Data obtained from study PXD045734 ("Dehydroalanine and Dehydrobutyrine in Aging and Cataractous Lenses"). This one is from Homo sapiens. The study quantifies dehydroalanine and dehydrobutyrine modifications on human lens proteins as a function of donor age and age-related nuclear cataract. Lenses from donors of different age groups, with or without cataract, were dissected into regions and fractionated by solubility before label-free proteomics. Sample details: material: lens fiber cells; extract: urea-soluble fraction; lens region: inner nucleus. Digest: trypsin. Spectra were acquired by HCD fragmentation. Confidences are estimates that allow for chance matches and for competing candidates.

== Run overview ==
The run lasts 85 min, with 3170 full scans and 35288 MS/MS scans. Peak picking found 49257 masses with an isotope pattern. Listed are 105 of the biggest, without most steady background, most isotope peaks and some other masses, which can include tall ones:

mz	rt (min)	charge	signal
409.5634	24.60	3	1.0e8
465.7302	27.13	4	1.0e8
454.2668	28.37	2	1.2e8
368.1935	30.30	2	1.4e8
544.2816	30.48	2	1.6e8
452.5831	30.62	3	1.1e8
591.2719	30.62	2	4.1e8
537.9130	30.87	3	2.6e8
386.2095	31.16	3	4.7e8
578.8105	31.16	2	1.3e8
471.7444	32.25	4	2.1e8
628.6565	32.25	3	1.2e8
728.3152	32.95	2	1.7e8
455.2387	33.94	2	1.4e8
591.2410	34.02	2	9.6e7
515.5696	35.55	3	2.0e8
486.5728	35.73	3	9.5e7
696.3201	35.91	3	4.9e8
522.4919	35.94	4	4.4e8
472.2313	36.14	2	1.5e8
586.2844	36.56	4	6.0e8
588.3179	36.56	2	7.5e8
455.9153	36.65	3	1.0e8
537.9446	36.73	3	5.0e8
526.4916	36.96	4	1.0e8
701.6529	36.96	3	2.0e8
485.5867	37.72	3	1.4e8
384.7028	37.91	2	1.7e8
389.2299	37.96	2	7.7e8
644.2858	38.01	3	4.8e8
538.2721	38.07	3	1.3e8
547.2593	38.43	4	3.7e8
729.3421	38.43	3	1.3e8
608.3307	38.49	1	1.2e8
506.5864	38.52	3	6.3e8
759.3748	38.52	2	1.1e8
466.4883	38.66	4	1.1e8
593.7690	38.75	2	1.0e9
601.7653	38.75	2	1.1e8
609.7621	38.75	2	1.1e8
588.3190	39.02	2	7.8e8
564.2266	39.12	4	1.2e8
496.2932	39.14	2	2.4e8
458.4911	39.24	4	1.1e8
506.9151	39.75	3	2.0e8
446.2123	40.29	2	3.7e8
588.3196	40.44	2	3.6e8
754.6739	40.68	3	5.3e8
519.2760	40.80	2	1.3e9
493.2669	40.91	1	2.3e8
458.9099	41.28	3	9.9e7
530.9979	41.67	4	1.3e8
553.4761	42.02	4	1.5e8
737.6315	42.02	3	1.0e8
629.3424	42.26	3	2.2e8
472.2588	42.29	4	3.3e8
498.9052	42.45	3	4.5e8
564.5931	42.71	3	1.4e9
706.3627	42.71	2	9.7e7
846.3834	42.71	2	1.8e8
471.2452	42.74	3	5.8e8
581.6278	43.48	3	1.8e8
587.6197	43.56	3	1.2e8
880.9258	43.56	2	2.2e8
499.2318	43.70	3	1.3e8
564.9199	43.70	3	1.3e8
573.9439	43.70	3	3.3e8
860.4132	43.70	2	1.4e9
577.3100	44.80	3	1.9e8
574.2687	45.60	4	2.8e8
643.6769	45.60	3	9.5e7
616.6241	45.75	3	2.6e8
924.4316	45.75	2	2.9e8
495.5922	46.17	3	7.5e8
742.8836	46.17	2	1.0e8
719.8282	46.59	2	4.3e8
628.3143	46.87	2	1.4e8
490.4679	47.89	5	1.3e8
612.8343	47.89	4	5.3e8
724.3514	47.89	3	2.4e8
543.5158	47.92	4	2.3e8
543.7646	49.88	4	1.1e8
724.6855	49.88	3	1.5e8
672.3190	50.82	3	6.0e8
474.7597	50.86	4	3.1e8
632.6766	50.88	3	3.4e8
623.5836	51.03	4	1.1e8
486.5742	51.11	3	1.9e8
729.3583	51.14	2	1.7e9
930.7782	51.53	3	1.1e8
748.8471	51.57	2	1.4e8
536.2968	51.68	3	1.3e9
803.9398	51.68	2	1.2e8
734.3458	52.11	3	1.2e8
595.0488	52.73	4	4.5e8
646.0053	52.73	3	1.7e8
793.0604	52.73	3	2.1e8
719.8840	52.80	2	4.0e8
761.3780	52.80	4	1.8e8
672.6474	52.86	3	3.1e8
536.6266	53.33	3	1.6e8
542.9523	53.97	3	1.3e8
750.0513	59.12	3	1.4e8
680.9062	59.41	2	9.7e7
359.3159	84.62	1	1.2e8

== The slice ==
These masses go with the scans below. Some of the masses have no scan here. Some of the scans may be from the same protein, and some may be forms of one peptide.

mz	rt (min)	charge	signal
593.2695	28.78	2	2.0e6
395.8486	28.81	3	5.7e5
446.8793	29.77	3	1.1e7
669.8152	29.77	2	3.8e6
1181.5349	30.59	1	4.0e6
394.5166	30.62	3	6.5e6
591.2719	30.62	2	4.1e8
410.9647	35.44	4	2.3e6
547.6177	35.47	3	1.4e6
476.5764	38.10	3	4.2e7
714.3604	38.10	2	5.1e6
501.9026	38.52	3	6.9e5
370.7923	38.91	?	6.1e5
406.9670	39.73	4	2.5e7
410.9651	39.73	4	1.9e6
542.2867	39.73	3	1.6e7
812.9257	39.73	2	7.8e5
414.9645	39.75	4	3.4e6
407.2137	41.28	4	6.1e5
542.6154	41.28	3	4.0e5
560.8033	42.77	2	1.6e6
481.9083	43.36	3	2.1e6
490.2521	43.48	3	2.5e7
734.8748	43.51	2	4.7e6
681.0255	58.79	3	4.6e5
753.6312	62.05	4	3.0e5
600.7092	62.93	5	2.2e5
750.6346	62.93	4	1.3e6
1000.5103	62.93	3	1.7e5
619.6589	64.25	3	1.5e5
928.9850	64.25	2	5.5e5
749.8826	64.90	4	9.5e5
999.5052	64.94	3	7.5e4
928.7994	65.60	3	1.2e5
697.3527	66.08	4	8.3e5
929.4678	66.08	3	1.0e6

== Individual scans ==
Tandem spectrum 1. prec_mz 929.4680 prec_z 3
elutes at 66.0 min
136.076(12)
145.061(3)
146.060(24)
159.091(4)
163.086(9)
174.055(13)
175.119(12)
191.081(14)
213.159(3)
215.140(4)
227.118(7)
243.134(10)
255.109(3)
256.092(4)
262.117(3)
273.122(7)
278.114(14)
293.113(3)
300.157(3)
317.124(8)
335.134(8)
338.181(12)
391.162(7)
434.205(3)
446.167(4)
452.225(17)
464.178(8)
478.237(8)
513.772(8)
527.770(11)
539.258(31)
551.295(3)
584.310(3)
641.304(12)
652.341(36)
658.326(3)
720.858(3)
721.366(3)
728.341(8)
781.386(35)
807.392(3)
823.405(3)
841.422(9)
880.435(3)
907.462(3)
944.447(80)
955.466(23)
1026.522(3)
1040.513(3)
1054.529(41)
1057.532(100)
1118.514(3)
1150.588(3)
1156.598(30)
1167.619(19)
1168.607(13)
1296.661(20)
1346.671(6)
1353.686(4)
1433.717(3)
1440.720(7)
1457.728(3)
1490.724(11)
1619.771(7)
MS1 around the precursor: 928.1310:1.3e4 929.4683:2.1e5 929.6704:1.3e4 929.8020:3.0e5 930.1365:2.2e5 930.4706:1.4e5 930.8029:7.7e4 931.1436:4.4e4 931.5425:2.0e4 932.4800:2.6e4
Fragment matches:
175.12 y1 +R
338.18 y2 +Y
452.23 y3 +N
539.26 y4 +S
652.34 y5 +L
781.39 y6 +E
944.45 y7 +Y
1057.53 y8 +L
1156.60 y9 +V
1346.67 y10 +W[+3.9949]
1433.72 y11 +S
1490.72 y12 +G
1619.77 y13 +E
262.12 b2 +FN
391.16 b3 +E
641.30 b5 +IH
728.34 b6 +S
841.42 b7 +L
955.47 b8 +N
478.24 b8^2+
1054.53 b9 +V
527.77 b9^2+
1167.62 b10 +L
584.31 b10^2+
1296.66 b11 +E
1353.69 b12 +G
1440.72 b13 +S
720.86 b13^2+
1040.51 y8-NH3
907.46 y15-H2O^2+
823.41 b7-H2O
1150.59 b10-NH3
807.39 b14-NH3^2+
145.06 internal-GS
213.16 internal-VL
215.14 internal-EI-CO
243.13 internal-EI
278.11 internal-SW[+3.9949]
293.11 internal-YE
300.16 internal-LEG
317.12 internal-GSW[+3.9949]-H2O
335.13 internal-GSW[+3.9949]
434.21 internal-GSW[+3.9949]V
464.18 internal-EGSW[+3.9949]
136.08 imm Y
159.09 imm W
721.37 b13^2+ isotope
Leading candidate: FNEIHSLNVLEGSW[+3.9949]VLYELSNYR (fairly confident)
Protein: Gamma-crystallin D (CRYGD, P07320)

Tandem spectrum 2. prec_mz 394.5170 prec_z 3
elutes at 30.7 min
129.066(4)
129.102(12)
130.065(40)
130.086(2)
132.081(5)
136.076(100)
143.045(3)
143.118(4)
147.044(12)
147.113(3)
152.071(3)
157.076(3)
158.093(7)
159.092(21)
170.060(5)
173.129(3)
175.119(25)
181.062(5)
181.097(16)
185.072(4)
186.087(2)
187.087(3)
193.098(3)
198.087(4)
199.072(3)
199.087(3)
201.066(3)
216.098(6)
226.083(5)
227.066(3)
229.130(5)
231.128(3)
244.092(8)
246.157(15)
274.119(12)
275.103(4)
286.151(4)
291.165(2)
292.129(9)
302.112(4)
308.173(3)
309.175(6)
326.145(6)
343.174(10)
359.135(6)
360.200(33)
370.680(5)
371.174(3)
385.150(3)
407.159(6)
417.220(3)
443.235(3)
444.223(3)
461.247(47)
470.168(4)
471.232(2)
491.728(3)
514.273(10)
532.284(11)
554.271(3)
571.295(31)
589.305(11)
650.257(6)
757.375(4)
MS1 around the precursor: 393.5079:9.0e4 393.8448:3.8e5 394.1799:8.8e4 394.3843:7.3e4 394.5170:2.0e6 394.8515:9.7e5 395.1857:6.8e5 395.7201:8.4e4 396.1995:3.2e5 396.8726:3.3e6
Fragment matches:
175.12 y1 +R
246.16 y2 +A
360.20 y3 +N
461.25 y4 +T
231.13 y4^2+
532.28 y5 +A
589.31 y6 +G
292.13 b2 +YQ
407.16 b3 +D
650.26 b5 +WG
158.09 y1-NH3
229.13 y2-NH3
343.17 y3-NH3
443.24 y4-H2O
444.22 y4-NH3
514.27 y5-H2O
571.30 y6-H2O
286.15 y6-H2O^2+
757.38 y7-H2O
274.12 b2-H2O
275.10 b2-NH3
129.07 internal-GA
186.09 internal-NA
198.09 internal-TN-H2O
216.10 internal-TN
244.09 internal-QD
302.11 internal-DW
359.14 internal-DWG
136.08 imm Y
159.09 imm W
Leading candidate: YQDWGATNAR (confident)
Protein: Gamma-crystallin D (CRYGD, P07320)

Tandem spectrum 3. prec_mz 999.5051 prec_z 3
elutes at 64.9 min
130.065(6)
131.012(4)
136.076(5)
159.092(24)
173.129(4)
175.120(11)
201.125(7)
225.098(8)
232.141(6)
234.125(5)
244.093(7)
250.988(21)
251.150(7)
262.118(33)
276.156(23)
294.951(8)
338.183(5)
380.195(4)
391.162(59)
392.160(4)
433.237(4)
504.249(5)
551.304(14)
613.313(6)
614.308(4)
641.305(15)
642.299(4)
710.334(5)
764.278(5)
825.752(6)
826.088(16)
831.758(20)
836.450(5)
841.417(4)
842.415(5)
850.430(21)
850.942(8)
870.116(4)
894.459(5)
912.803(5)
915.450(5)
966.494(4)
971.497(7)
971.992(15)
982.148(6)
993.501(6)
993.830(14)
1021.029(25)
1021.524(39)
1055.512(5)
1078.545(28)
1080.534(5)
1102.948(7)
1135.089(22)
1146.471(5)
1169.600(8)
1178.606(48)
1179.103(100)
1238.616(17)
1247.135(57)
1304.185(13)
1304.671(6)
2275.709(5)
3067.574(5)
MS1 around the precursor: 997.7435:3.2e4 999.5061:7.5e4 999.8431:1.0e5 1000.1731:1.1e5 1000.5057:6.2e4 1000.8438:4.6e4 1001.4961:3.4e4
Against scan 1, this peptide measures about 210.11 Da heavier. Recurring here: that scan's b2, b3, b5, b7 and y1.
Fragment matches:
175.12 y1 +R
232.14 y2 +G
551.30 y4 +YR
276.16 y4^2+
433.24 y7^2+ +LSN
850.43 y14^2+
971.50 y16^2+ +LE
1021.03 y17^2+ +V
1078.55 y18^2+ +N[+0.9840]
1135.09 y19^2+ +L
1178.61 y20^2+ +S
1247.14 y21^2+ +H
262.12 b2 +FN
391.16 b3 +E
504.25 b4 +I
641.31 b5 +H
841.42 b7 +SL
1055.51 b9 +N[+0.9840]V
1169.60 y20-H2O^2+
1238.62 y21-NH3^2+
710.33 b6-H2O
234.13 a2
613.31 a5
993.50 parent-H2O^3+
993.83 parent-NH3^3+
173.13 internal-SL-CO
201.13 internal-SL
225.10 internal-HS
244.09 internal-NE
251.15 internal-IH
338.18 internal-IHS
380.20 internal-EIH
136.08 imm Y
159.09 imm W
971.99 y16^2+ isotope
1021.52 y17^2+ isotope
1179.10 y20^2+ isotope
Leading candidate: FNEIHSLN[+0.9840]VLEGSWVLYELSNYRGR (fairly confident)
Protein: Gamma-crystallin D (CRYGD, P07320)

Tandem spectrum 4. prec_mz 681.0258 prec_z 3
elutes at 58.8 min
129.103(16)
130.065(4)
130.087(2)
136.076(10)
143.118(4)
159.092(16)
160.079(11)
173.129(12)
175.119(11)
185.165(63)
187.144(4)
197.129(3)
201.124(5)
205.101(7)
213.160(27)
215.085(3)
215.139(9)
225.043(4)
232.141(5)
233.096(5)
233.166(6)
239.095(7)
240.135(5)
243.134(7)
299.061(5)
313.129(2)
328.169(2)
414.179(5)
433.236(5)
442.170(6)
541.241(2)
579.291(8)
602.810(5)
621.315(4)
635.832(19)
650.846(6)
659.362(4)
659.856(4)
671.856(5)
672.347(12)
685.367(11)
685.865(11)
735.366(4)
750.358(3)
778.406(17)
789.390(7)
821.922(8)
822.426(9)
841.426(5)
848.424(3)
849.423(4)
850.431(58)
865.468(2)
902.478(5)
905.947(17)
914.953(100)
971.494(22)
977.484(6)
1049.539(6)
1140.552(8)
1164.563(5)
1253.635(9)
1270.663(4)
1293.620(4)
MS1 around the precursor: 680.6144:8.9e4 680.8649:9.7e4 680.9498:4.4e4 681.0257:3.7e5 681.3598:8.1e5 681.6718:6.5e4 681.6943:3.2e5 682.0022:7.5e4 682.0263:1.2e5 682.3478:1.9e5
Against scan 3, the neutral mass is about 955.44 Da lighter. Shared peaks include that scan's y1, y2, y7^2+, y14^2+ and y16^2+.
Fragment matches:
175.12 y1 +R
232.14 y2 +G
865.47 y7
433.24 y7^2+
579.29 y9^2+ +YE
1270.66 y10 +L
635.83 y10^2+
685.37 y11^2+ +V
778.41 y12^2+ +W
821.92 y13^2+ +S
850.43 y14^2+ +G
914.95 y15^2+ +E
971.49 y16^2+ +L
213.16 b2 +VL
977.48 y8-NH3
1140.55 y9-NH3
1253.64 y10-NH3
841.43 y14-H2O^2+
905.95 y15-H2O^2+
185.17 a2
173.13 internal-LS-CO
201.12 internal-LS
215.14 internal-LE-CO
243.13 internal-LE
136.08 imm Y
159.09 imm W
685.87 y11^2+ isotope
822.43 y13^2+ isotope
Leading candidate: VLEGSWVLYELSNYRGR (confident)
Protein: Gamma-crystallin D (CRYGD, P07320)

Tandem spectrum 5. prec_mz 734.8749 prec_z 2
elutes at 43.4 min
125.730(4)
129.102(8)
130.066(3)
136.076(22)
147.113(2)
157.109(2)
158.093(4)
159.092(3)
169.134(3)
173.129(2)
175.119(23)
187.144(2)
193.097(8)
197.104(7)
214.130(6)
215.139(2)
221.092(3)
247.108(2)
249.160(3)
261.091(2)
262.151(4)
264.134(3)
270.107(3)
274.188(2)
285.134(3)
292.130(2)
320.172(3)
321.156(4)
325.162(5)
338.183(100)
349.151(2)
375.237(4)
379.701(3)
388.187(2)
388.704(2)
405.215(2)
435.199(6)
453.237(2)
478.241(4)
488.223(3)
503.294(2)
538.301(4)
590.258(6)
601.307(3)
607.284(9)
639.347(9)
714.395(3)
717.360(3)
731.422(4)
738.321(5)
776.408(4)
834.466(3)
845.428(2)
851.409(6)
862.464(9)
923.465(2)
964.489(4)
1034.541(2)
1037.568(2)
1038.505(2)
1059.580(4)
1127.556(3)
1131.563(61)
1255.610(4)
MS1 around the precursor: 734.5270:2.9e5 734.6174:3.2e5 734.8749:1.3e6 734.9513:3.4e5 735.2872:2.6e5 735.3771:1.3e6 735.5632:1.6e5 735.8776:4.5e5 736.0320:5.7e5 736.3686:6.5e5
Fragment matches:
175.12 y1 +R
338.18 y2 +Y
607.28 y5 +PGD
738.32 y6 +M
851.41 y7 +L
964.49 y8 +L
1127.56 y9 +Y
1255.61 y10 +Q
214.13 b2 +GR
731.42 b6
862.46 b7 +M
1131.56 b10 +PGD
157.11 y1-H2O
158.09 y1-NH3
320.17 y2-H2O
321.16 y2-NH3
435.20 y3-H2O
590.26 y5-NH3
197.10 b2-NH3
325.16 b3-NH3
488.22 b4-NH3
601.31 b5-NH3
714.40 b6-NH3
845.43 b7-NH3
834.47 a7
264.13 internal-QY-CO
270.11 internal-PGD
292.13 internal-QY
405.22 internal-QYL
136.08 imm Y
Leading candidate: GRQYLLMPGDYR (confident)
Protein: Gamma-crystallin D (CRYGD, P07320)

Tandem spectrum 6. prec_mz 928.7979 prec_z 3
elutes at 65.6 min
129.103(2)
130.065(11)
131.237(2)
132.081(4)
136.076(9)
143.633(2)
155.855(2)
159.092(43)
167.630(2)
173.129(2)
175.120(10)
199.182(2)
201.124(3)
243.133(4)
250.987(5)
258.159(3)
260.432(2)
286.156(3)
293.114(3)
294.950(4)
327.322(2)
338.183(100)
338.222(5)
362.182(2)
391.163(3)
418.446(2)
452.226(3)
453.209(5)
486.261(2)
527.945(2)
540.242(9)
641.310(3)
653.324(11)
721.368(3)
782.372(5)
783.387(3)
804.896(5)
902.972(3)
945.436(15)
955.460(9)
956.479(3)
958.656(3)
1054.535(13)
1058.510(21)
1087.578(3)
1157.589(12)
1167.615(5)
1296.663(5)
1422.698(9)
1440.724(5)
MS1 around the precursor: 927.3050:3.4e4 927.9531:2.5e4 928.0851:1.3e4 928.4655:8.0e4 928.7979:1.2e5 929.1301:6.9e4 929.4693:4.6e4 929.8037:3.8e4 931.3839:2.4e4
Fragment matches:
175.12 y1 +R
338.18 y2 +Y
453.21 y3 +N[+0.9840]
540.24 y4 +S
653.32 y5 +L
782.37 y6 +E
945.44 y7 +Y
1058.51 y8 +L
1157.59 y9 +V
391.16 b3 +FNE
641.31 b5 +IH
955.46 b8 +SLN
1054.54 b9 +V
1167.62 b10 +L
1296.66 b11 +E
1440.72 b13 +GS
1422.70 b13-H2O
804.90 b14-H2O^2+
173.13 internal-SL-CO
201.12 internal-SL
243.13 internal-EI
258.16 internal-WV-CO
286.16 internal-WV
293.11 internal-YE
452.23 internal-HSLN
136.08 imm Y
159.09 imm W
Leading candidate: FNEIHSLNVLEGSWVLYELSN[+0.9840]YR isolated at M+1 (fairly confident)
Protein: Gamma-crystallin D (CRYGD, P07320)

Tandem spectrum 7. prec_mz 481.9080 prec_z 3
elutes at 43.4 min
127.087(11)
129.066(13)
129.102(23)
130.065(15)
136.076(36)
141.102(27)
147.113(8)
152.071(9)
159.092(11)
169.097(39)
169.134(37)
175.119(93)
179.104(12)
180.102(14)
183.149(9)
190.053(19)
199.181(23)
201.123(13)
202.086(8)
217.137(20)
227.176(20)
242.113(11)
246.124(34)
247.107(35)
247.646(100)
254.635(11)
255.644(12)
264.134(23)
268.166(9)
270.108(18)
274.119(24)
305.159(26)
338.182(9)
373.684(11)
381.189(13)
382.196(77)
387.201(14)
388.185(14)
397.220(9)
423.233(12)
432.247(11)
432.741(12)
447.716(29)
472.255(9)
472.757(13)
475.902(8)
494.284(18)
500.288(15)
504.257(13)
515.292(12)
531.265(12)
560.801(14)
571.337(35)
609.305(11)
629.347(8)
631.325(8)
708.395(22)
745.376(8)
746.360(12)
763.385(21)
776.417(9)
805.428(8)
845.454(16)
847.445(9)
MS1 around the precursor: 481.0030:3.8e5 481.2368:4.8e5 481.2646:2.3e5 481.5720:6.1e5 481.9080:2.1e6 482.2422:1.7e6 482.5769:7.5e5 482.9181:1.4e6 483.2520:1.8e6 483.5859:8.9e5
Fragment matches: no ion series assigned
Leading candidate: no peptide assigned

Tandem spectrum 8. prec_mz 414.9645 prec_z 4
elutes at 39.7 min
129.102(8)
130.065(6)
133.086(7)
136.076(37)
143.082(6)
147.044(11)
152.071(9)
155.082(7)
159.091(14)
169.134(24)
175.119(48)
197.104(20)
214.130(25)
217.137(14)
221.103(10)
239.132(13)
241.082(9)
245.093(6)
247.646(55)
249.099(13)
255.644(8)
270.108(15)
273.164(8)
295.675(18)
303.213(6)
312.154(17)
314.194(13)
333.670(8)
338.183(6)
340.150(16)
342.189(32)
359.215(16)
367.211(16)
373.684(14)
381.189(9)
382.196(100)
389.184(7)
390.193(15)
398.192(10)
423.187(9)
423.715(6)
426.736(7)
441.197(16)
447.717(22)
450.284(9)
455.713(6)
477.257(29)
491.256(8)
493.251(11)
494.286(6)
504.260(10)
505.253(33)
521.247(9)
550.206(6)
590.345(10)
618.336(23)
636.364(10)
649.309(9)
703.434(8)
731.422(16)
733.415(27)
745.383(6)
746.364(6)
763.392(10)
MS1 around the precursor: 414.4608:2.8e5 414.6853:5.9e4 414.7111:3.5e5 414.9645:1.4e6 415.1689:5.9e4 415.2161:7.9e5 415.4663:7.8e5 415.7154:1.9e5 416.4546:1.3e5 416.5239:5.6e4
Fragment matches: no ion series assigned
Leading candidate: unidentified

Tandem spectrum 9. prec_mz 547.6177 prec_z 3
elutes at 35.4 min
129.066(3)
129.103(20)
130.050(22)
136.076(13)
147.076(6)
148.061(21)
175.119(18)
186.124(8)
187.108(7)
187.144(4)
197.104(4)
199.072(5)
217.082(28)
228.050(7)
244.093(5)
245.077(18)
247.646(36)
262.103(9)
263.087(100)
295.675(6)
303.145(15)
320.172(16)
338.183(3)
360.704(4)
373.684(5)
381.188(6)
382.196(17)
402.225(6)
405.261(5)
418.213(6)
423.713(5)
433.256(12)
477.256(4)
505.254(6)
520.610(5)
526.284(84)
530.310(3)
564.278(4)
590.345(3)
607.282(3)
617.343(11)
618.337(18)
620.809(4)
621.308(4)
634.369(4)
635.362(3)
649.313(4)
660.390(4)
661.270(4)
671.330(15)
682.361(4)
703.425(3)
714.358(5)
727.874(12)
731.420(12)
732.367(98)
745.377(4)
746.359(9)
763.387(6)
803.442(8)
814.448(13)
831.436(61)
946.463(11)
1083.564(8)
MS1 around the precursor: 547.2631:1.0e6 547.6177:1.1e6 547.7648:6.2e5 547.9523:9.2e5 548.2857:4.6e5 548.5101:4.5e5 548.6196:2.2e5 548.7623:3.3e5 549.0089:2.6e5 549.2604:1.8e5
Fragment matches:
175.12 y1 +R
247.65 y3^2+ +YR
763.39 y6 +PGD
382.20 y6^2+
714.36 y11^2+
505.25 b4
618.34 b5 +L
731.42 b6 +L
477.26 y3-NH3
745.38 y6-H2O
746.36 y6-NH3
373.68 y6-NH3^2+
682.36 y11-CH4SO^2+
197.10 b2-NH3
1083.56 b10-CH4SO
590.35 a5
703.43 a6
526.28 parent-CH4SO^3+
136.08 imm Y
Leading candidate: GRQYLLM[+15.9949]PGDYRR (confident)
Protein: Gamma-crystallin D (CRYGD, P07320)

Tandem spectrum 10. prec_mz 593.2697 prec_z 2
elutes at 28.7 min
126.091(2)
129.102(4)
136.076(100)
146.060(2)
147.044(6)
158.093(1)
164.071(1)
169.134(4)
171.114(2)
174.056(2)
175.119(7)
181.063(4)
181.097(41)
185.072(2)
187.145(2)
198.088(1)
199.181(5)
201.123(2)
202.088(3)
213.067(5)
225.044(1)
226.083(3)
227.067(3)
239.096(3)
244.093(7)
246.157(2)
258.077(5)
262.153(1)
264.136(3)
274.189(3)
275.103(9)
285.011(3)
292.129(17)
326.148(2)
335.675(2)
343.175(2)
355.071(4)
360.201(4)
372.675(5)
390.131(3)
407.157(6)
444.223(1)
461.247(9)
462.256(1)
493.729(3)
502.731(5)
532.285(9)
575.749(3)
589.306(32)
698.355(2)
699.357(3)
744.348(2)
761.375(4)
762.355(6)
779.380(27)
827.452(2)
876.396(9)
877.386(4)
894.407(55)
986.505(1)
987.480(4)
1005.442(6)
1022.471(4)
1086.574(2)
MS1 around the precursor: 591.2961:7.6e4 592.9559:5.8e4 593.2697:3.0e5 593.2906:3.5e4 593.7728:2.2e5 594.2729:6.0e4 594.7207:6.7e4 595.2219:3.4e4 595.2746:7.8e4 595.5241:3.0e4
Compared with scan 2, this peptide measures about 4.00 Da heavier. Shared peaks include scan 2's b2, b3, y1, y2, y3, y4, y5 and y6.
Fragment matches:
175.12 y1 +R
246.16 y2 +A
360.20 y3 +N
461.25 y4 +T
532.29 y5 +A
589.31 y6 +G
779.38 y7 +W[+3.9949]
894.41 y8 +D
1022.47 y9 +Q
292.13 b2 +YQ
407.16 b3 +D
158.09 y1-NH3
343.18 y3-NH3
444.22 y4-NH3
761.38 y7-H2O
762.36 y7-NH3
876.40 y8-H2O
877.39 y8-NH3
1005.44 y9-NH3
502.73 y9-H2O^2+
275.10 b2-NH3
390.13 b3-NH3
264.14 a2
244.09 internal-QD
136.08 imm Y
Leading candidate: YQDW[+3.9949]GATNAR (fairly confident)
Protein: Gamma-crystallin D (CRYGD, P07320)

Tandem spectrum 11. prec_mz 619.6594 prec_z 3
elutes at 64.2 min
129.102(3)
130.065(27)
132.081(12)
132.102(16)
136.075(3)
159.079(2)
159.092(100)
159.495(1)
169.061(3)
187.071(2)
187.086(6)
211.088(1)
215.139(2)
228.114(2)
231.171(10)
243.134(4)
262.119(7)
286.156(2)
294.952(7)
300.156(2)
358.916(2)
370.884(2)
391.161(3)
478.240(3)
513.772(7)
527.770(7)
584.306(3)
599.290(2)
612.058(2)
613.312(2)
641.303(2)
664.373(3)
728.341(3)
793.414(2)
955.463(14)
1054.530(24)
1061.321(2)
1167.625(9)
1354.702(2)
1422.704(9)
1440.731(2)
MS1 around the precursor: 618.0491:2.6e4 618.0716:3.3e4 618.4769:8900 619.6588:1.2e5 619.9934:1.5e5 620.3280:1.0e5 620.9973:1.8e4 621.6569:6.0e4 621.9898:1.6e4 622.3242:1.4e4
Relative to scan 1, this peptide measures about 929.43 Da lighter. Shared peaks include scan 1's b6, b8, b8^2+, b9, b9^2+, b10, b10^2+ and b13.
Fragment matches:
132.10 y1 +L
231.17 y2 +V
262.12 b2 +FN
391.16 b3 +E
641.30 b5 +IH
728.34 b6 +S
955.46 b8 +LN
478.24 b8^2+
1054.53 b9 +V
527.77 b9^2+
1167.63 b10 +L
584.31 b10^2+
1440.73 b13 +EGS
1422.70 b13-H2O
613.31 a5
169.06 internal-EG-H2O
187.07 internal-EG
215.14 internal-EI-CO
243.13 internal-EI
286.16 internal-WV
300.16 internal-LEG
159.09 imm W
Leading candidate: FNEIHSLNVLEGSWVL (confident)
Protein: Gamma-crystallin D (CRYGD, P07320)

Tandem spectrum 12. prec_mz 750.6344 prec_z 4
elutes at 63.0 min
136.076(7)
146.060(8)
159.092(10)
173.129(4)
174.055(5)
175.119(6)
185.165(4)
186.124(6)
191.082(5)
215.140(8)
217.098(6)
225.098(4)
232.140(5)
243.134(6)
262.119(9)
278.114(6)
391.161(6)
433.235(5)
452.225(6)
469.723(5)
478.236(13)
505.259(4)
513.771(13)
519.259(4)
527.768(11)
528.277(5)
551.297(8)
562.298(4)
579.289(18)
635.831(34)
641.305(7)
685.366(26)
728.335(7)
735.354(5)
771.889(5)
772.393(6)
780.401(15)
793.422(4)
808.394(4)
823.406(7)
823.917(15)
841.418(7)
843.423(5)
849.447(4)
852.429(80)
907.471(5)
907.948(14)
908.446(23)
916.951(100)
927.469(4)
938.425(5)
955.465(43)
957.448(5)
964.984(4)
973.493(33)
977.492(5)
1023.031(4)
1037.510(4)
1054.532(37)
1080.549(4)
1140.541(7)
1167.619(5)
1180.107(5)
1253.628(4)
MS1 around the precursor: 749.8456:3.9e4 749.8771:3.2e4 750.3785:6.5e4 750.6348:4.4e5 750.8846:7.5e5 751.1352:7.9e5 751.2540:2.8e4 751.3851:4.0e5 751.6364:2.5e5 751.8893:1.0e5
Compared with scan 1, this peptide measures about 213.13 Da heavier. The peaks in common include that scan's b6, b7, b8, b8^2+, b9, b9^2+, b10 and y1.
Fragment matches:
175.12 y1 +R
232.14 y2 +G
433.24 y7^2+
579.29 y9^2+ +YE
635.83 y10^2+ +L
685.37 y11^2+ +V
780.40 y12^2+ +W[+3.9949]
823.92 y13^2+ +S
852.43 y14^2+ +G
916.95 y15^2+ +E
973.49 y16^2+ +L
1023.03 y17^2+ +V
1180.11 y20^2+ +SLN
262.12 b2 +FN
391.16 b3 +E
641.31 b5 +IH
728.34 b6 +S
841.42 b7 +L
955.47 b8 +N
478.24 b8^2+
1054.53 b9 +V
527.77 b9^2+
1167.62 b10 +L
735.35 y6-NH3
1140.54 y9-NH3
1253.63 y10-NH3
771.89 y12-NH3^2+
843.42 y14-H2O^2+
907.95 y15-H2O^2+
908.45 y15-NH3^2+
964.98 y16-NH3^2+
823.41 b7-H2O
469.72 b8-NH3^2+
1037.51 b9-NH3
519.26 b9-NH3^2+
927.47 a8
215.14 internal-EI-CO
225.10 internal-HS
243.13 internal-EI
278.11 internal-SW[+3.9949]
452.23 internal-HSLN
136.08 imm Y
159.09 imm W
772.39 y12-NH3^2+ isotope
Leading candidate: FNEIHSLNVLEGSW[+3.9949]VLYELSNYRGR (fairly confident)
Protein: Gamma-crystallin D (CRYGD, P07320)

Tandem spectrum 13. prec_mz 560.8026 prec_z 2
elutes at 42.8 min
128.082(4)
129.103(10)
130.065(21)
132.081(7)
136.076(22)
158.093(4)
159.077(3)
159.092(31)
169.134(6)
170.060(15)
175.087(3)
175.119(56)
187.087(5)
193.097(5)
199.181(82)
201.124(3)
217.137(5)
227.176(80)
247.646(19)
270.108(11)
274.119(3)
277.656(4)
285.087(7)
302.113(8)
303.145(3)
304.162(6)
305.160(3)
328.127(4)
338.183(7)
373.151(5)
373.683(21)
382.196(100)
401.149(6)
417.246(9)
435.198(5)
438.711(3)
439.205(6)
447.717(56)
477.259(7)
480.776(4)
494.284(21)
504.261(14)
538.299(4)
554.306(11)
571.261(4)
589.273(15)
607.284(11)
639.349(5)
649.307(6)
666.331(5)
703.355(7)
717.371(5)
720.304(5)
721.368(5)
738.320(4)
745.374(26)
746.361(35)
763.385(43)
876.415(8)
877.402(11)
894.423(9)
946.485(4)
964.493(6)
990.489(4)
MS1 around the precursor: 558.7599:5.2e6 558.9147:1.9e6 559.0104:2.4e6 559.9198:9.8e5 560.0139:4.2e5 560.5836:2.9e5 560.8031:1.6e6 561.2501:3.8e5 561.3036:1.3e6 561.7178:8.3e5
Compared with scan 9, this peptide measures about 520.24 Da lighter. Shared peaks include that scan's y1, y6 and y6^2+.
Fragment matches:
175.12 y1 +R
494.28 y3 +YR
305.16 y4^2+ +D
666.33 y5 +G
763.39 y6 +P
382.20 y6^2+
894.42 y7 +M
447.72 y7^2+
504.26 y8^2+ +L
227.18 b2 +LL
946.49 b8
158.09 y1-NH3
477.26 y3-NH3
649.31 y5-NH3
745.37 y6-H2O
746.36 y6-NH3
373.68 y6-NH3^2+
876.42 y7-H2O
877.40 y7-NH3
438.71 y7-H2O^2+
439.21 y7-NH3^2+
990.49 y8-NH3
199.18 a2
270.11 internal-PGD
401.15 internal-MPGD
435.20 internal-DYR
589.27 internal-PGDYR
136.08 imm Y
Leading candidate: LLMPGDYRR (confident)
Protein: Gamma-crystallin D (CRYGD, P07320)

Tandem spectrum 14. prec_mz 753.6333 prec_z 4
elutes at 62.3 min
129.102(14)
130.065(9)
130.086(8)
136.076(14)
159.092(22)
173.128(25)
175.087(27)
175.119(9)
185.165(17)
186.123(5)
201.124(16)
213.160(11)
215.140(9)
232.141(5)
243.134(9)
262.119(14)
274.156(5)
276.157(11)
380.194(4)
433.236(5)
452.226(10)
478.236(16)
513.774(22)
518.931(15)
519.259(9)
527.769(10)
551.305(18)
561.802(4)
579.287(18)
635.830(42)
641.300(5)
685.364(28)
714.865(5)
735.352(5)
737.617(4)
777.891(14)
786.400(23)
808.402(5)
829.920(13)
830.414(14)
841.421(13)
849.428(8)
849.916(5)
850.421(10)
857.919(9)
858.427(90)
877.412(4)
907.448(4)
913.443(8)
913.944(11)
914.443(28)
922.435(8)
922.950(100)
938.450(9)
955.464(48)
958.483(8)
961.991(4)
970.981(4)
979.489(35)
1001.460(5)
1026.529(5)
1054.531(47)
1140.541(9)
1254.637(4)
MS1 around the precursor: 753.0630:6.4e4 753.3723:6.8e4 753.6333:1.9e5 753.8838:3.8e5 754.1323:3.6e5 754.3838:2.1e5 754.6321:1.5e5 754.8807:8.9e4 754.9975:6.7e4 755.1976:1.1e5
Against scan 12, this peptide measures about 12.00 Da heavier. Recurring here: scan 12's b9, b9^2+, y1, y2, y7^2+, y9^2+, y10^2+ and y11^2+. Shifted by that mass, divided by the ion's charge: scan 12's y12^2+ to 786.40, y13^2+ to 829.92, y14^2+ to 858.43, y15^2+ to 922.95, y16^2+ to 979.49.
Fragment matches:
175.12 y1 +R
232.14 y2 +G
130.09 y3^3+ +R
551.31 y4 +Y
276.16 y4^2+
433.24 y7^2+ +LSN
579.29 y9^2+ +YE
635.83 y10^2+ +L
685.36 y11^2+ +V
786.40 y12^2+ +W[+15.9949]
829.92 y13^2+ +S
858.43 y14^2+ +G
922.95 y15^2+ +E
979.49 y16^2+ +L
1254.64 y21^2+
262.12 b2 +FN
641.30 b5 +EIH
841.42 b7 +SL
955.46 b8 +N
478.24 b8^2+
1054.53 b9 +V
527.77 b9^2+
735.35 y6-NH3
1140.54 y9-NH3
777.89 y12-NH3^2+
849.43 y14-H2O^2+
849.92 y14-NH3^2+
913.94 y15-H2O^2+
914.44 y15-NH3^2+
970.98 y16-NH3^2+
519.26 b9-NH3^2+
173.13 internal-SL-CO
185.17 internal-VL-CO
201.12 internal-SL
213.16 internal-VL
215.14 internal-EI-CO
243.13 internal-EI
380.19 internal-EIH
452.23 internal-HSLN
136.08 imm Y
159.09 imm W
830.41 y13^2+ isotope
Leading candidate: FNEIHSLNVLEGSW[+15.9949]VLYELSNYRGR (fairly confident)
Protein: Gamma-crystallin D (CRYGD, P07320)

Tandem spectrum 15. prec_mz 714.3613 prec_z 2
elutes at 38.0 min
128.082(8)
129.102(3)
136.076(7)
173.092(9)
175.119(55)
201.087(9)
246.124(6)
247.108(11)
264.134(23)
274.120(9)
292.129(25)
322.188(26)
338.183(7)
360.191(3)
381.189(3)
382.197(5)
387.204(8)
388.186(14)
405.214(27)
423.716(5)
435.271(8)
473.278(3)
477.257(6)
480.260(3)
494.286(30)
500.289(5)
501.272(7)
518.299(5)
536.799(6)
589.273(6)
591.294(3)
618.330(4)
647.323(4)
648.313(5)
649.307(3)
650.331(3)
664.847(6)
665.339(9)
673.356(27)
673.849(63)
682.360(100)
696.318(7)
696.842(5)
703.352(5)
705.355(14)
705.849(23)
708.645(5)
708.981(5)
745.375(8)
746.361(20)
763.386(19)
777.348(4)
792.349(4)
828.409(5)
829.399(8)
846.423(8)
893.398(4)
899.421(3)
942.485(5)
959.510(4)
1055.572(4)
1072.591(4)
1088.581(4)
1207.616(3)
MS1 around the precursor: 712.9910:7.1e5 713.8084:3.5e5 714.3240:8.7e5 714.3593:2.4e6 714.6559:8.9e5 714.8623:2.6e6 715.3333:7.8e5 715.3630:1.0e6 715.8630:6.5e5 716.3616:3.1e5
Compared with scan 9, this peptide measures about 213.12 Da lighter. The peaks in common include scan 9's y1, y6 and y6^2+. Moved by the same mass: that scan's b4 to 292.13 (b2 here), b5 to 405.21 (b3 here), b6 to 518.30 (b4 here).
Fragment matches:
175.12 y1 +R
494.29 y3 +YR
763.39 y6 +PGD
382.20 y6^2+
650.33 y10^2+
292.13 b2 +QY
405.21 b3 +L
518.30 b4 +L
665.34 b5 +M[+15.9949]
477.26 y3-NH3
649.31 y5-NH3
745.38 y6-H2O
746.36 y6-NH3
846.42 y7-CH4SO
893.40 y7-NH3
959.51 y8-CH4SO
1072.59 y9-CH4SO
618.33 y10-CH4SO^2+
274.12 b2-H2O
387.20 b3-H2O
388.19 b3-NH3
500.29 b4-H2O
501.27 b4-NH3
647.32 b5-H2O
648.31 b5-NH3
264.13 a2
682.36 parent-CH4SO^2+
705.36 parent-H2O^2+
705.85 parent-NH3^2+
589.27 internal-PGDYR
136.08 imm Y
Leading candidate: QYLLM[+15.9949]PGDYRR (fairly confident)
Protein: Gamma-crystallin D (CRYGD, P07320)

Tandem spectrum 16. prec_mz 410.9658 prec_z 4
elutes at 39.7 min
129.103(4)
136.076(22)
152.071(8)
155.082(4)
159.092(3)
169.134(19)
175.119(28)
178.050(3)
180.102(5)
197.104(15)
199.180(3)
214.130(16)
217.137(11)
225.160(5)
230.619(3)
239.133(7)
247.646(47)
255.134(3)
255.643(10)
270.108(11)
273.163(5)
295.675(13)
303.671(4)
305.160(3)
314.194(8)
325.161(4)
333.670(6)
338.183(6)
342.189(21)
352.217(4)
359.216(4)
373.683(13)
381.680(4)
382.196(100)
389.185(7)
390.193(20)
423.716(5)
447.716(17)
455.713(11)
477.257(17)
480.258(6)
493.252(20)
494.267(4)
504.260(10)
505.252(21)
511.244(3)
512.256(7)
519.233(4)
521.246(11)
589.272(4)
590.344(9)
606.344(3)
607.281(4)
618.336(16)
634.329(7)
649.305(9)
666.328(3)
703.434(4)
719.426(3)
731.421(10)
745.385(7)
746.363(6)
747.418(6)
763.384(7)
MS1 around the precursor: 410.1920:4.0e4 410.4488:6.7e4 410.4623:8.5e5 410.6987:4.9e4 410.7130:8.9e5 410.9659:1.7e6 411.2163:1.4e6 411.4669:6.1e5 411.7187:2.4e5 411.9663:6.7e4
The same neutral mass as scan 9, in a different charge state, but 4 min later. Shared peaks include that scan's b4, b5, b6, y1, y3^2+, y6 and y6^2+.
Fragment matches:
175.12 y1 +R
247.65 y3^2+ +YR
305.16 y4^2+ +D
666.33 y5 +G
333.67 y5^2+
763.38 y6 +P
382.20 y6^2+
255.13 y6^3+
455.71 y7^2+ +M[+15.9949]
512.26 y8^2+ +L
214.13 b2 +GR
342.19 b3 +Q
505.25 b4 +Y
618.34 b5 +L
731.42 b6 +L
477.26 y3-NH3
239.13 y3-NH3^2+
649.31 y5-NH3
746.36 y6-NH3
373.68 y6-NH3^2+
423.72 y7-CH4SO^2+
480.26 y8-CH4SO^2+
197.10 b2-NH3
325.16 b3-NH3
314.19 a3
590.34 a5
155.08 internal-PG
270.11 internal-PGD
589.27 internal-PGDYR
136.08 imm Y
Leading candidate: GRQYLLM[+15.9949]PGDYRR (confident)
Protein: Gamma-crystallin D (CRYGD, P07320)

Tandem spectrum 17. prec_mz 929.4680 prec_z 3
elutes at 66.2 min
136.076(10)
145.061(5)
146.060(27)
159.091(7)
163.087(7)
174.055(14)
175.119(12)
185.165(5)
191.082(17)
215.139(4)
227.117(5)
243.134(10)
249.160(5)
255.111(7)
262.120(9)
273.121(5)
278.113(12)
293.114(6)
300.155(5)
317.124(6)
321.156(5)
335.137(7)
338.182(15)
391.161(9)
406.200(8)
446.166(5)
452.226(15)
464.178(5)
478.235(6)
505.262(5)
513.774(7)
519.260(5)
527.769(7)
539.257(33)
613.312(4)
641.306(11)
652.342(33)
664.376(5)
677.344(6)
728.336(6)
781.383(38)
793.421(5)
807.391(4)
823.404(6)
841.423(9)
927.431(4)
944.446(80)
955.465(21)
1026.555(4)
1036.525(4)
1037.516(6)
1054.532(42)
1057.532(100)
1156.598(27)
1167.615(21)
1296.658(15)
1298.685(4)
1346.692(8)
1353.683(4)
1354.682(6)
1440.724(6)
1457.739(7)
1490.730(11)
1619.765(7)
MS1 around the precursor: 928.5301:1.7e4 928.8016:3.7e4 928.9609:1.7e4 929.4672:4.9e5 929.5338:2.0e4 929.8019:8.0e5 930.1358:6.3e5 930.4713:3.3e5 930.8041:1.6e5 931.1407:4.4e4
Same precursor as scan 1 and at about the same time. The peaks in common include scan 1's y4, y5, y6, y7, y8, y9, y12 and y13.
Fragment matches:
175.12 y1 +R
338.18 y2 +Y
452.23 y3 +N
539.26 y4 +S
652.34 y5 +L
781.38 y6 +E
944.45 y7 +Y
1057.53 y8 +L
1156.60 y9 +V
1490.73 y12 +GSW[+3.9949]
1619.77 y13 +E
262.12 b2 +FN
391.16 b3 +E
641.31 b5 +IH
321.16 b5^2+
728.34 b6 +S
841.42 b7 +L
955.47 b8 +N
478.24 b8^2+
1054.53 b9 +V
527.77 b9^2+
1167.62 b10 +L
1296.66 b11 +E
1353.68 b12 +G
677.34 b12^2+
1440.72 b13 +S
823.40 b7-H2O
1036.53 b9-H2O
519.26 b9-NH3^2+
807.39 b14-NH3^2+
613.31 a5
145.06 internal-GS
215.14 internal-EI-CO
243.13 internal-EI
278.11 internal-SW[+3.9949]
293.11 internal-YE
300.16 internal-LEG
317.12 internal-GSW[+3.9949]-H2O
335.14 internal-GSW[+3.9949]
406.20 internal-LYE
464.18 internal-EGSW[+3.9949]
505.26 internal-VLYE
136.08 imm Y
159.09 imm W
1354.68 b12 isotope
Leading candidate: FNEIHSLNVLEGSW[+3.9949]VLYELSNYR (fairly confident)
Protein: Gamma-crystallin D (CRYGD, P07320)

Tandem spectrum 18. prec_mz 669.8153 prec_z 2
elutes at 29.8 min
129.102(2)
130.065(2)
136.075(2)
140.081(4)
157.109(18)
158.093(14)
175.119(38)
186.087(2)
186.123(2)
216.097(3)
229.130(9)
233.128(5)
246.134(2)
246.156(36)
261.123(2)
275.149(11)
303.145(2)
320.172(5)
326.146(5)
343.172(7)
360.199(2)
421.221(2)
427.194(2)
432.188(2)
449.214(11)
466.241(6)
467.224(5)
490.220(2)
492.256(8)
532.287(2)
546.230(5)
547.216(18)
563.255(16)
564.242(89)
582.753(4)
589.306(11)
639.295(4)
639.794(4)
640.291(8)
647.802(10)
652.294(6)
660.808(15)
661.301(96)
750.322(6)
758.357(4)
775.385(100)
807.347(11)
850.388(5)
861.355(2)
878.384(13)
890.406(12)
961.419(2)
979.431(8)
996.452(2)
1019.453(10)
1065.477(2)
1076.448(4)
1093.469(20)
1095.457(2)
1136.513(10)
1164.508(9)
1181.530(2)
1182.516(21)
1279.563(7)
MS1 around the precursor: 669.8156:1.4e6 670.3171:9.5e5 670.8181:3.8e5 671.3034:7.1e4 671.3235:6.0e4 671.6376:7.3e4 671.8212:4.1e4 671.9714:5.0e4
Compared with scan 2, the neutral mass is about 157.09 Da heavier. Recurring here: scan 2's y1, y2, y3, y5 and y6. Shifted by that mass: scan 2's b2 to 449.21 (b3 here), b3 to 564.24 (b4 here), b5 to 807.35 (b6 here).
Fragment matches:
175.12 y1 +R
246.16 y2 +A
360.20 y3 +N
532.29 y5 +AT
589.31 y6 +G
775.39 y7 +W
890.41 y8 +D
1019.45 y9 +Q[+0.9840]
1182.52 y10 +Y
320.17 b2 +RY
449.21 b3 +Q[+0.9840]
564.24 b4 +D
750.32 b5 +W
807.35 b6 +G
878.38 b7 +A
979.43 b8 +T
490.22 b8^2+
1093.47 b9 +N
1164.51 b10 +A
582.75 b10^2+
157.11 y1-H2O
158.09 y1-NH3
229.13 y2-NH3
343.17 y3-NH3
758.36 y7-NH3
303.15 b2-NH3
432.19 b3-NH3
546.23 b4-H2O
547.22 b4-NH3
861.36 b7-NH3
961.42 b8-H2O
1076.45 b9-NH3
421.22 a3
850.39 a7
1065.48 a9
1136.51 a10
660.81 parent-H2O^2+
661.30 parent-NH3^2+
186.09 internal-NA
216.10 internal-TN
136.08 imm Y
Leading candidate: RYQ[+0.9840]DWGATNAR (confident)
Protein: Gamma-crystallin D (CRYGD, P07320)

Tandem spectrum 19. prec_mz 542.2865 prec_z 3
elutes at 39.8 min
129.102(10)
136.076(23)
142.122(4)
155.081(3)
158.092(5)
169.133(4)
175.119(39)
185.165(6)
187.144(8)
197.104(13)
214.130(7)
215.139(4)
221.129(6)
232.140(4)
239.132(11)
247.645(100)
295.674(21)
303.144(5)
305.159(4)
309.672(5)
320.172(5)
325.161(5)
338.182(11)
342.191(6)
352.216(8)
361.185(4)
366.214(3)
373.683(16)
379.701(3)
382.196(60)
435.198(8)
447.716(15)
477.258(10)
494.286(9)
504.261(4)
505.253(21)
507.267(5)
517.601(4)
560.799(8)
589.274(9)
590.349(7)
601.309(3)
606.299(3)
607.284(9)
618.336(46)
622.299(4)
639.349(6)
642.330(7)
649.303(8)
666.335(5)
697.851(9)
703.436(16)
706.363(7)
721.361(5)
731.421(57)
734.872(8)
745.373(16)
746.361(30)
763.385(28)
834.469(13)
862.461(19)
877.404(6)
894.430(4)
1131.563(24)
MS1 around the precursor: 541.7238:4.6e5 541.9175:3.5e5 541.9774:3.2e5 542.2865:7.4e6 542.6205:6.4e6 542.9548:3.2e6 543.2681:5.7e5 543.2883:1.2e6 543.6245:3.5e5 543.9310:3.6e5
Against scan 9, this peptide measures about 15.99 Da lighter. The peaks in common include that scan's b4, b5, b6, y1, y3^2+, y6 and y6^2+. Moved by the same mass, divided by the ion's charge: scan 9's y11^2+ to 706.36.
Fragment matches:
175.12 y1 +R
494.29 y3 +YR
247.65 y3^2+
305.16 y4^2+ +D
666.34 y5 +G
763.39 y6 +P
382.20 y6^2+
894.43 y7 +M
447.72 y7^2+
504.26 y8^2+ +L
560.80 y9^2+ +L
642.33 y10^2+ +Y
706.36 y11^2+ +Q
214.13 b2 +GR
342.19 b3 +Q
505.25 b4 +Y
618.34 b5 +L
309.67 b5^2+
731.42 b6 +L
366.21 b6^2+
862.46 b7 +M
1131.56 b10 +PGD
158.09 y1-NH3
477.26 y3-NH3
239.13 y3-NH3^2+
649.30 y5-NH3
745.37 y6-H2O
746.36 y6-NH3
373.68 y6-NH3^2+
877.40 y7-NH3
697.85 y11-NH3^2+
197.10 b2-NH3
325.16 b3-NH3
601.31 b5-NH3
834.47 a7
155.08 internal-PG
320.17 internal-YR
435.20 internal-DYR
589.27 internal-PGDYR
136.08 imm Y
Leading candidate: GRQYLLMPGDYRR (confident)
Protein: Gamma-crystallin D (CRYGD, P07320)

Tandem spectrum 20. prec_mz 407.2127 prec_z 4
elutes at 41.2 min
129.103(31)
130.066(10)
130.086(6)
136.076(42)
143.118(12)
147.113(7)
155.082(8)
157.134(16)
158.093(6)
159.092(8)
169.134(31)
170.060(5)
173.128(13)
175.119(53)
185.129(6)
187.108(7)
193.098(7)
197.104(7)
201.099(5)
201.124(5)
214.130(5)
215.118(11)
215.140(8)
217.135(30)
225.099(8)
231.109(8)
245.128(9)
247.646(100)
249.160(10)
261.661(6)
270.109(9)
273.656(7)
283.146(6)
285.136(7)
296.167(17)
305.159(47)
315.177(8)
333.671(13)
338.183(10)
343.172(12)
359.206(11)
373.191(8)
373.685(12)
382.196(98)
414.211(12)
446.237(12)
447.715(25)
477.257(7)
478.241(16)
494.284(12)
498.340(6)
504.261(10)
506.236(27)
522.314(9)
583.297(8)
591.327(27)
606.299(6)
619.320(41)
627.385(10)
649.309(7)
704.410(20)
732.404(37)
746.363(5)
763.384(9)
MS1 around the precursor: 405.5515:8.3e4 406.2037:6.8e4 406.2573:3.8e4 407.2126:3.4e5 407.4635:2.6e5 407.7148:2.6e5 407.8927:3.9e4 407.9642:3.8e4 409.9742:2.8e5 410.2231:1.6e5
Compared with scan 19, the neutral mass is about 0.98 Da heavier. Recurring here: that scan's y1, y3, y3^2+, y4^2+, y6, y6^2+, y7^2+ and y8^2+. Shifted by that mass: that scan's b3 to 343.17, b4 to 506.24, b5 to 619.32, b6 to 732.40.
Fragment matches:
175.12 y1 +R
494.28 y3 +YR
247.65 y3^2+
305.16 y4^2+ +D
333.67 y5^2+ +G
763.38 y6 +P
382.20 y6^2+
447.72 y7^2+ +M
504.26 y8^2+ +L
214.13 b2 +GR
343.17 b3 +Q[+0.9840]
506.24 b4 +Y
619.32 b5 +L
732.40 b6 +L
158.09 y1-NH3
477.26 y3-NH3
649.31 y5-NH3
746.36 y6-NH3
373.19 y6-H2O^2+
373.69 y6-NH3^2+
197.10 b2-NH3
315.18 a3
478.24 a4
591.33 a5
704.41 a6
155.08 internal-PG
270.11 internal-PGD
136.08 imm Y
Leading candidate: GRQ[+0.9840]YLLMPGDYRR (confident)
Protein: Gamma-crystallin D (CRYGD, P07320)

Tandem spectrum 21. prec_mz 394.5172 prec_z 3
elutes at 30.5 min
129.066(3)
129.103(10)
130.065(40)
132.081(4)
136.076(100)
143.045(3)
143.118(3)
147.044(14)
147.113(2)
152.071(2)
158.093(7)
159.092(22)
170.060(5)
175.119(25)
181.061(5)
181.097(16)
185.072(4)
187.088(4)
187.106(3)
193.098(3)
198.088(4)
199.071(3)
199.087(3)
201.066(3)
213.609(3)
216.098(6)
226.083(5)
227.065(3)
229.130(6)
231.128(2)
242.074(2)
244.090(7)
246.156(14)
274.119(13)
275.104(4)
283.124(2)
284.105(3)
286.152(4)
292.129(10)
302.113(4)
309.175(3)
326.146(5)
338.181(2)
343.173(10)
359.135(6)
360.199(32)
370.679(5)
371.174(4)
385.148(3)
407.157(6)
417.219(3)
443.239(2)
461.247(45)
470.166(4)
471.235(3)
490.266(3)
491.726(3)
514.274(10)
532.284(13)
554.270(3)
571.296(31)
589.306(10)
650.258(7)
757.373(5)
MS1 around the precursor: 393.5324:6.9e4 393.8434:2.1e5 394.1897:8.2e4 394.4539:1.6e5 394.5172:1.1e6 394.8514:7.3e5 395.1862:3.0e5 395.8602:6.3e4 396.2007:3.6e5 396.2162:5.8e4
The same precursor as scan 2 and at about the same time. The peaks in common include that scan's b5, y1, y2, y3, y4, y4^2+, y5 and y6.
Fragment matches:
175.12 y1 +R
246.16 y2 +A
360.20 y3 +N
461.25 y4 +T
231.13 y4^2+
532.28 y5 +A
589.31 y6 +G
292.13 b2 +YQ
407.16 b3 +D
650.26 b5 +WG
158.09 y1-NH3
229.13 y2-NH3
343.17 y3-NH3
443.24 y4-H2O
514.27 y5-H2O
571.30 y6-H2O
286.15 y6-H2O^2+
757.37 y7-H2O
274.12 b2-H2O
275.10 b2-NH3
129.07 internal-GA
198.09 internal-TN-H2O
216.10 internal-TN
302.11 internal-DW
359.14 internal-DWG
136.08 imm Y
159.09 imm W
Leading candidate: YQDWGATNAR (confident)
Protein: Gamma-crystallin D (CRYGD, P07320)

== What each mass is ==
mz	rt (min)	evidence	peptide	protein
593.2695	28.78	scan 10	YQDW[+3.9949]GATNAR	CRYGD
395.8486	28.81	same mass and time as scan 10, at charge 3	YQDW[+3.9949]GATNAR	CRYGD
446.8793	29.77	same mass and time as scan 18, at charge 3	RYQ[+0.9840]DWGATNAR	CRYGD
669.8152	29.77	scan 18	RYQ[+0.9840]DWGATNAR	CRYGD
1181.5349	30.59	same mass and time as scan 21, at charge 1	YQDWGATNAR	CRYGD
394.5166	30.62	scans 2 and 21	YQDWGATNAR	CRYGD
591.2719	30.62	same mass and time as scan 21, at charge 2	YQDWGATNAR	CRYGD
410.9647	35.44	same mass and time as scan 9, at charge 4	GRQYLLM[+15.9949]PGDYRR	CRYGD
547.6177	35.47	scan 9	GRQYLLM[+15.9949]PGDYRR	CRYGD
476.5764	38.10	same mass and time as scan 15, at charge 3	QYLLM[+15.9949]PGDYRR	CRYGD
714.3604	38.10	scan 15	QYLLM[+15.9949]PGDYRR	CRYGD
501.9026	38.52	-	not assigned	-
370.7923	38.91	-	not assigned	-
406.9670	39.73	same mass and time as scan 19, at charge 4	GRQYLLMPGDYRR	CRYGD
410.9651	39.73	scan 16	GRQYLLM[+15.9949]PGDYRR	CRYGD
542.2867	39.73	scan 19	GRQYLLMPGDYRR	CRYGD
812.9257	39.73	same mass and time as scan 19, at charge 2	GRQYLLMPGDYRR	CRYGD
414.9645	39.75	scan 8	not assigned	-
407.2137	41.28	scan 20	GRQ[+0.9840]YLLMPGDYRR	CRYGD
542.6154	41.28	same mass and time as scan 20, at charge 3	GRQ[+0.9840]YLLMPGDYRR	CRYGD
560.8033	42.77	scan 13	LLMPGDYRR	CRYGD
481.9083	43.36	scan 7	not assigned	-
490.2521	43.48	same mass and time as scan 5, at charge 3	GRQYLLMPGDYR	CRYGD
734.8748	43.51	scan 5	GRQYLLMPGDYR	CRYGD
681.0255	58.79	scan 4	VLEGSWVLYELSNYRGR	CRYGD
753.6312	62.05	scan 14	FNEIHSLNVLEGSW[+15.9949]VLYELSNYRGR	CRYGD
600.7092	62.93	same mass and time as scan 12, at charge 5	FNEIHSLNVLEGSW[+3.9949]VLYELSNYRGR	CRYGD
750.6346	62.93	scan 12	FNEIHSLNVLEGSW[+3.9949]VLYELSNYRGR	CRYGD
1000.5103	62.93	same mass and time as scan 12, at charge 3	FNEIHSLNVLEGSW[+3.9949]VLYELSNYRGR	CRYGD
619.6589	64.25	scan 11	FNEIHSLNVLEGSWVL	CRYGD
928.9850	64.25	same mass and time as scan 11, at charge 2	FNEIHSLNVLEGSWVL	CRYGD
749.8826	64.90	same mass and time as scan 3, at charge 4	FNEIHSLN[+0.9840]VLEGSWVLYELSNYRGR	CRYGD
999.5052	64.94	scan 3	FNEIHSLN[+0.9840]VLEGSWVLYELSNYRGR	CRYGD
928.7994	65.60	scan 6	FNEIHSLNVLEGSWVLYELSN[+0.9840]YR isolated at M+1	CRYGD
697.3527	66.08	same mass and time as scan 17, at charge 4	FNEIHSLNVLEGSW[+3.9949]VLYELSNYR	CRYGD
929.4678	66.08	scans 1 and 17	FNEIHSLNVLEGSW[+3.9949]VLYELSNYR	CRYGD

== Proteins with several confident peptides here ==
- Scans 1, 2, 3, 4, 5, 6, 9, 10, 11, 12, 13, 14, 15, 16, 17, 18, 19, 20 and 21: 10 peptides of Gamma-crystallin D (CRYGD, P07320). These scans cover residues 118-163 of its 174 residues.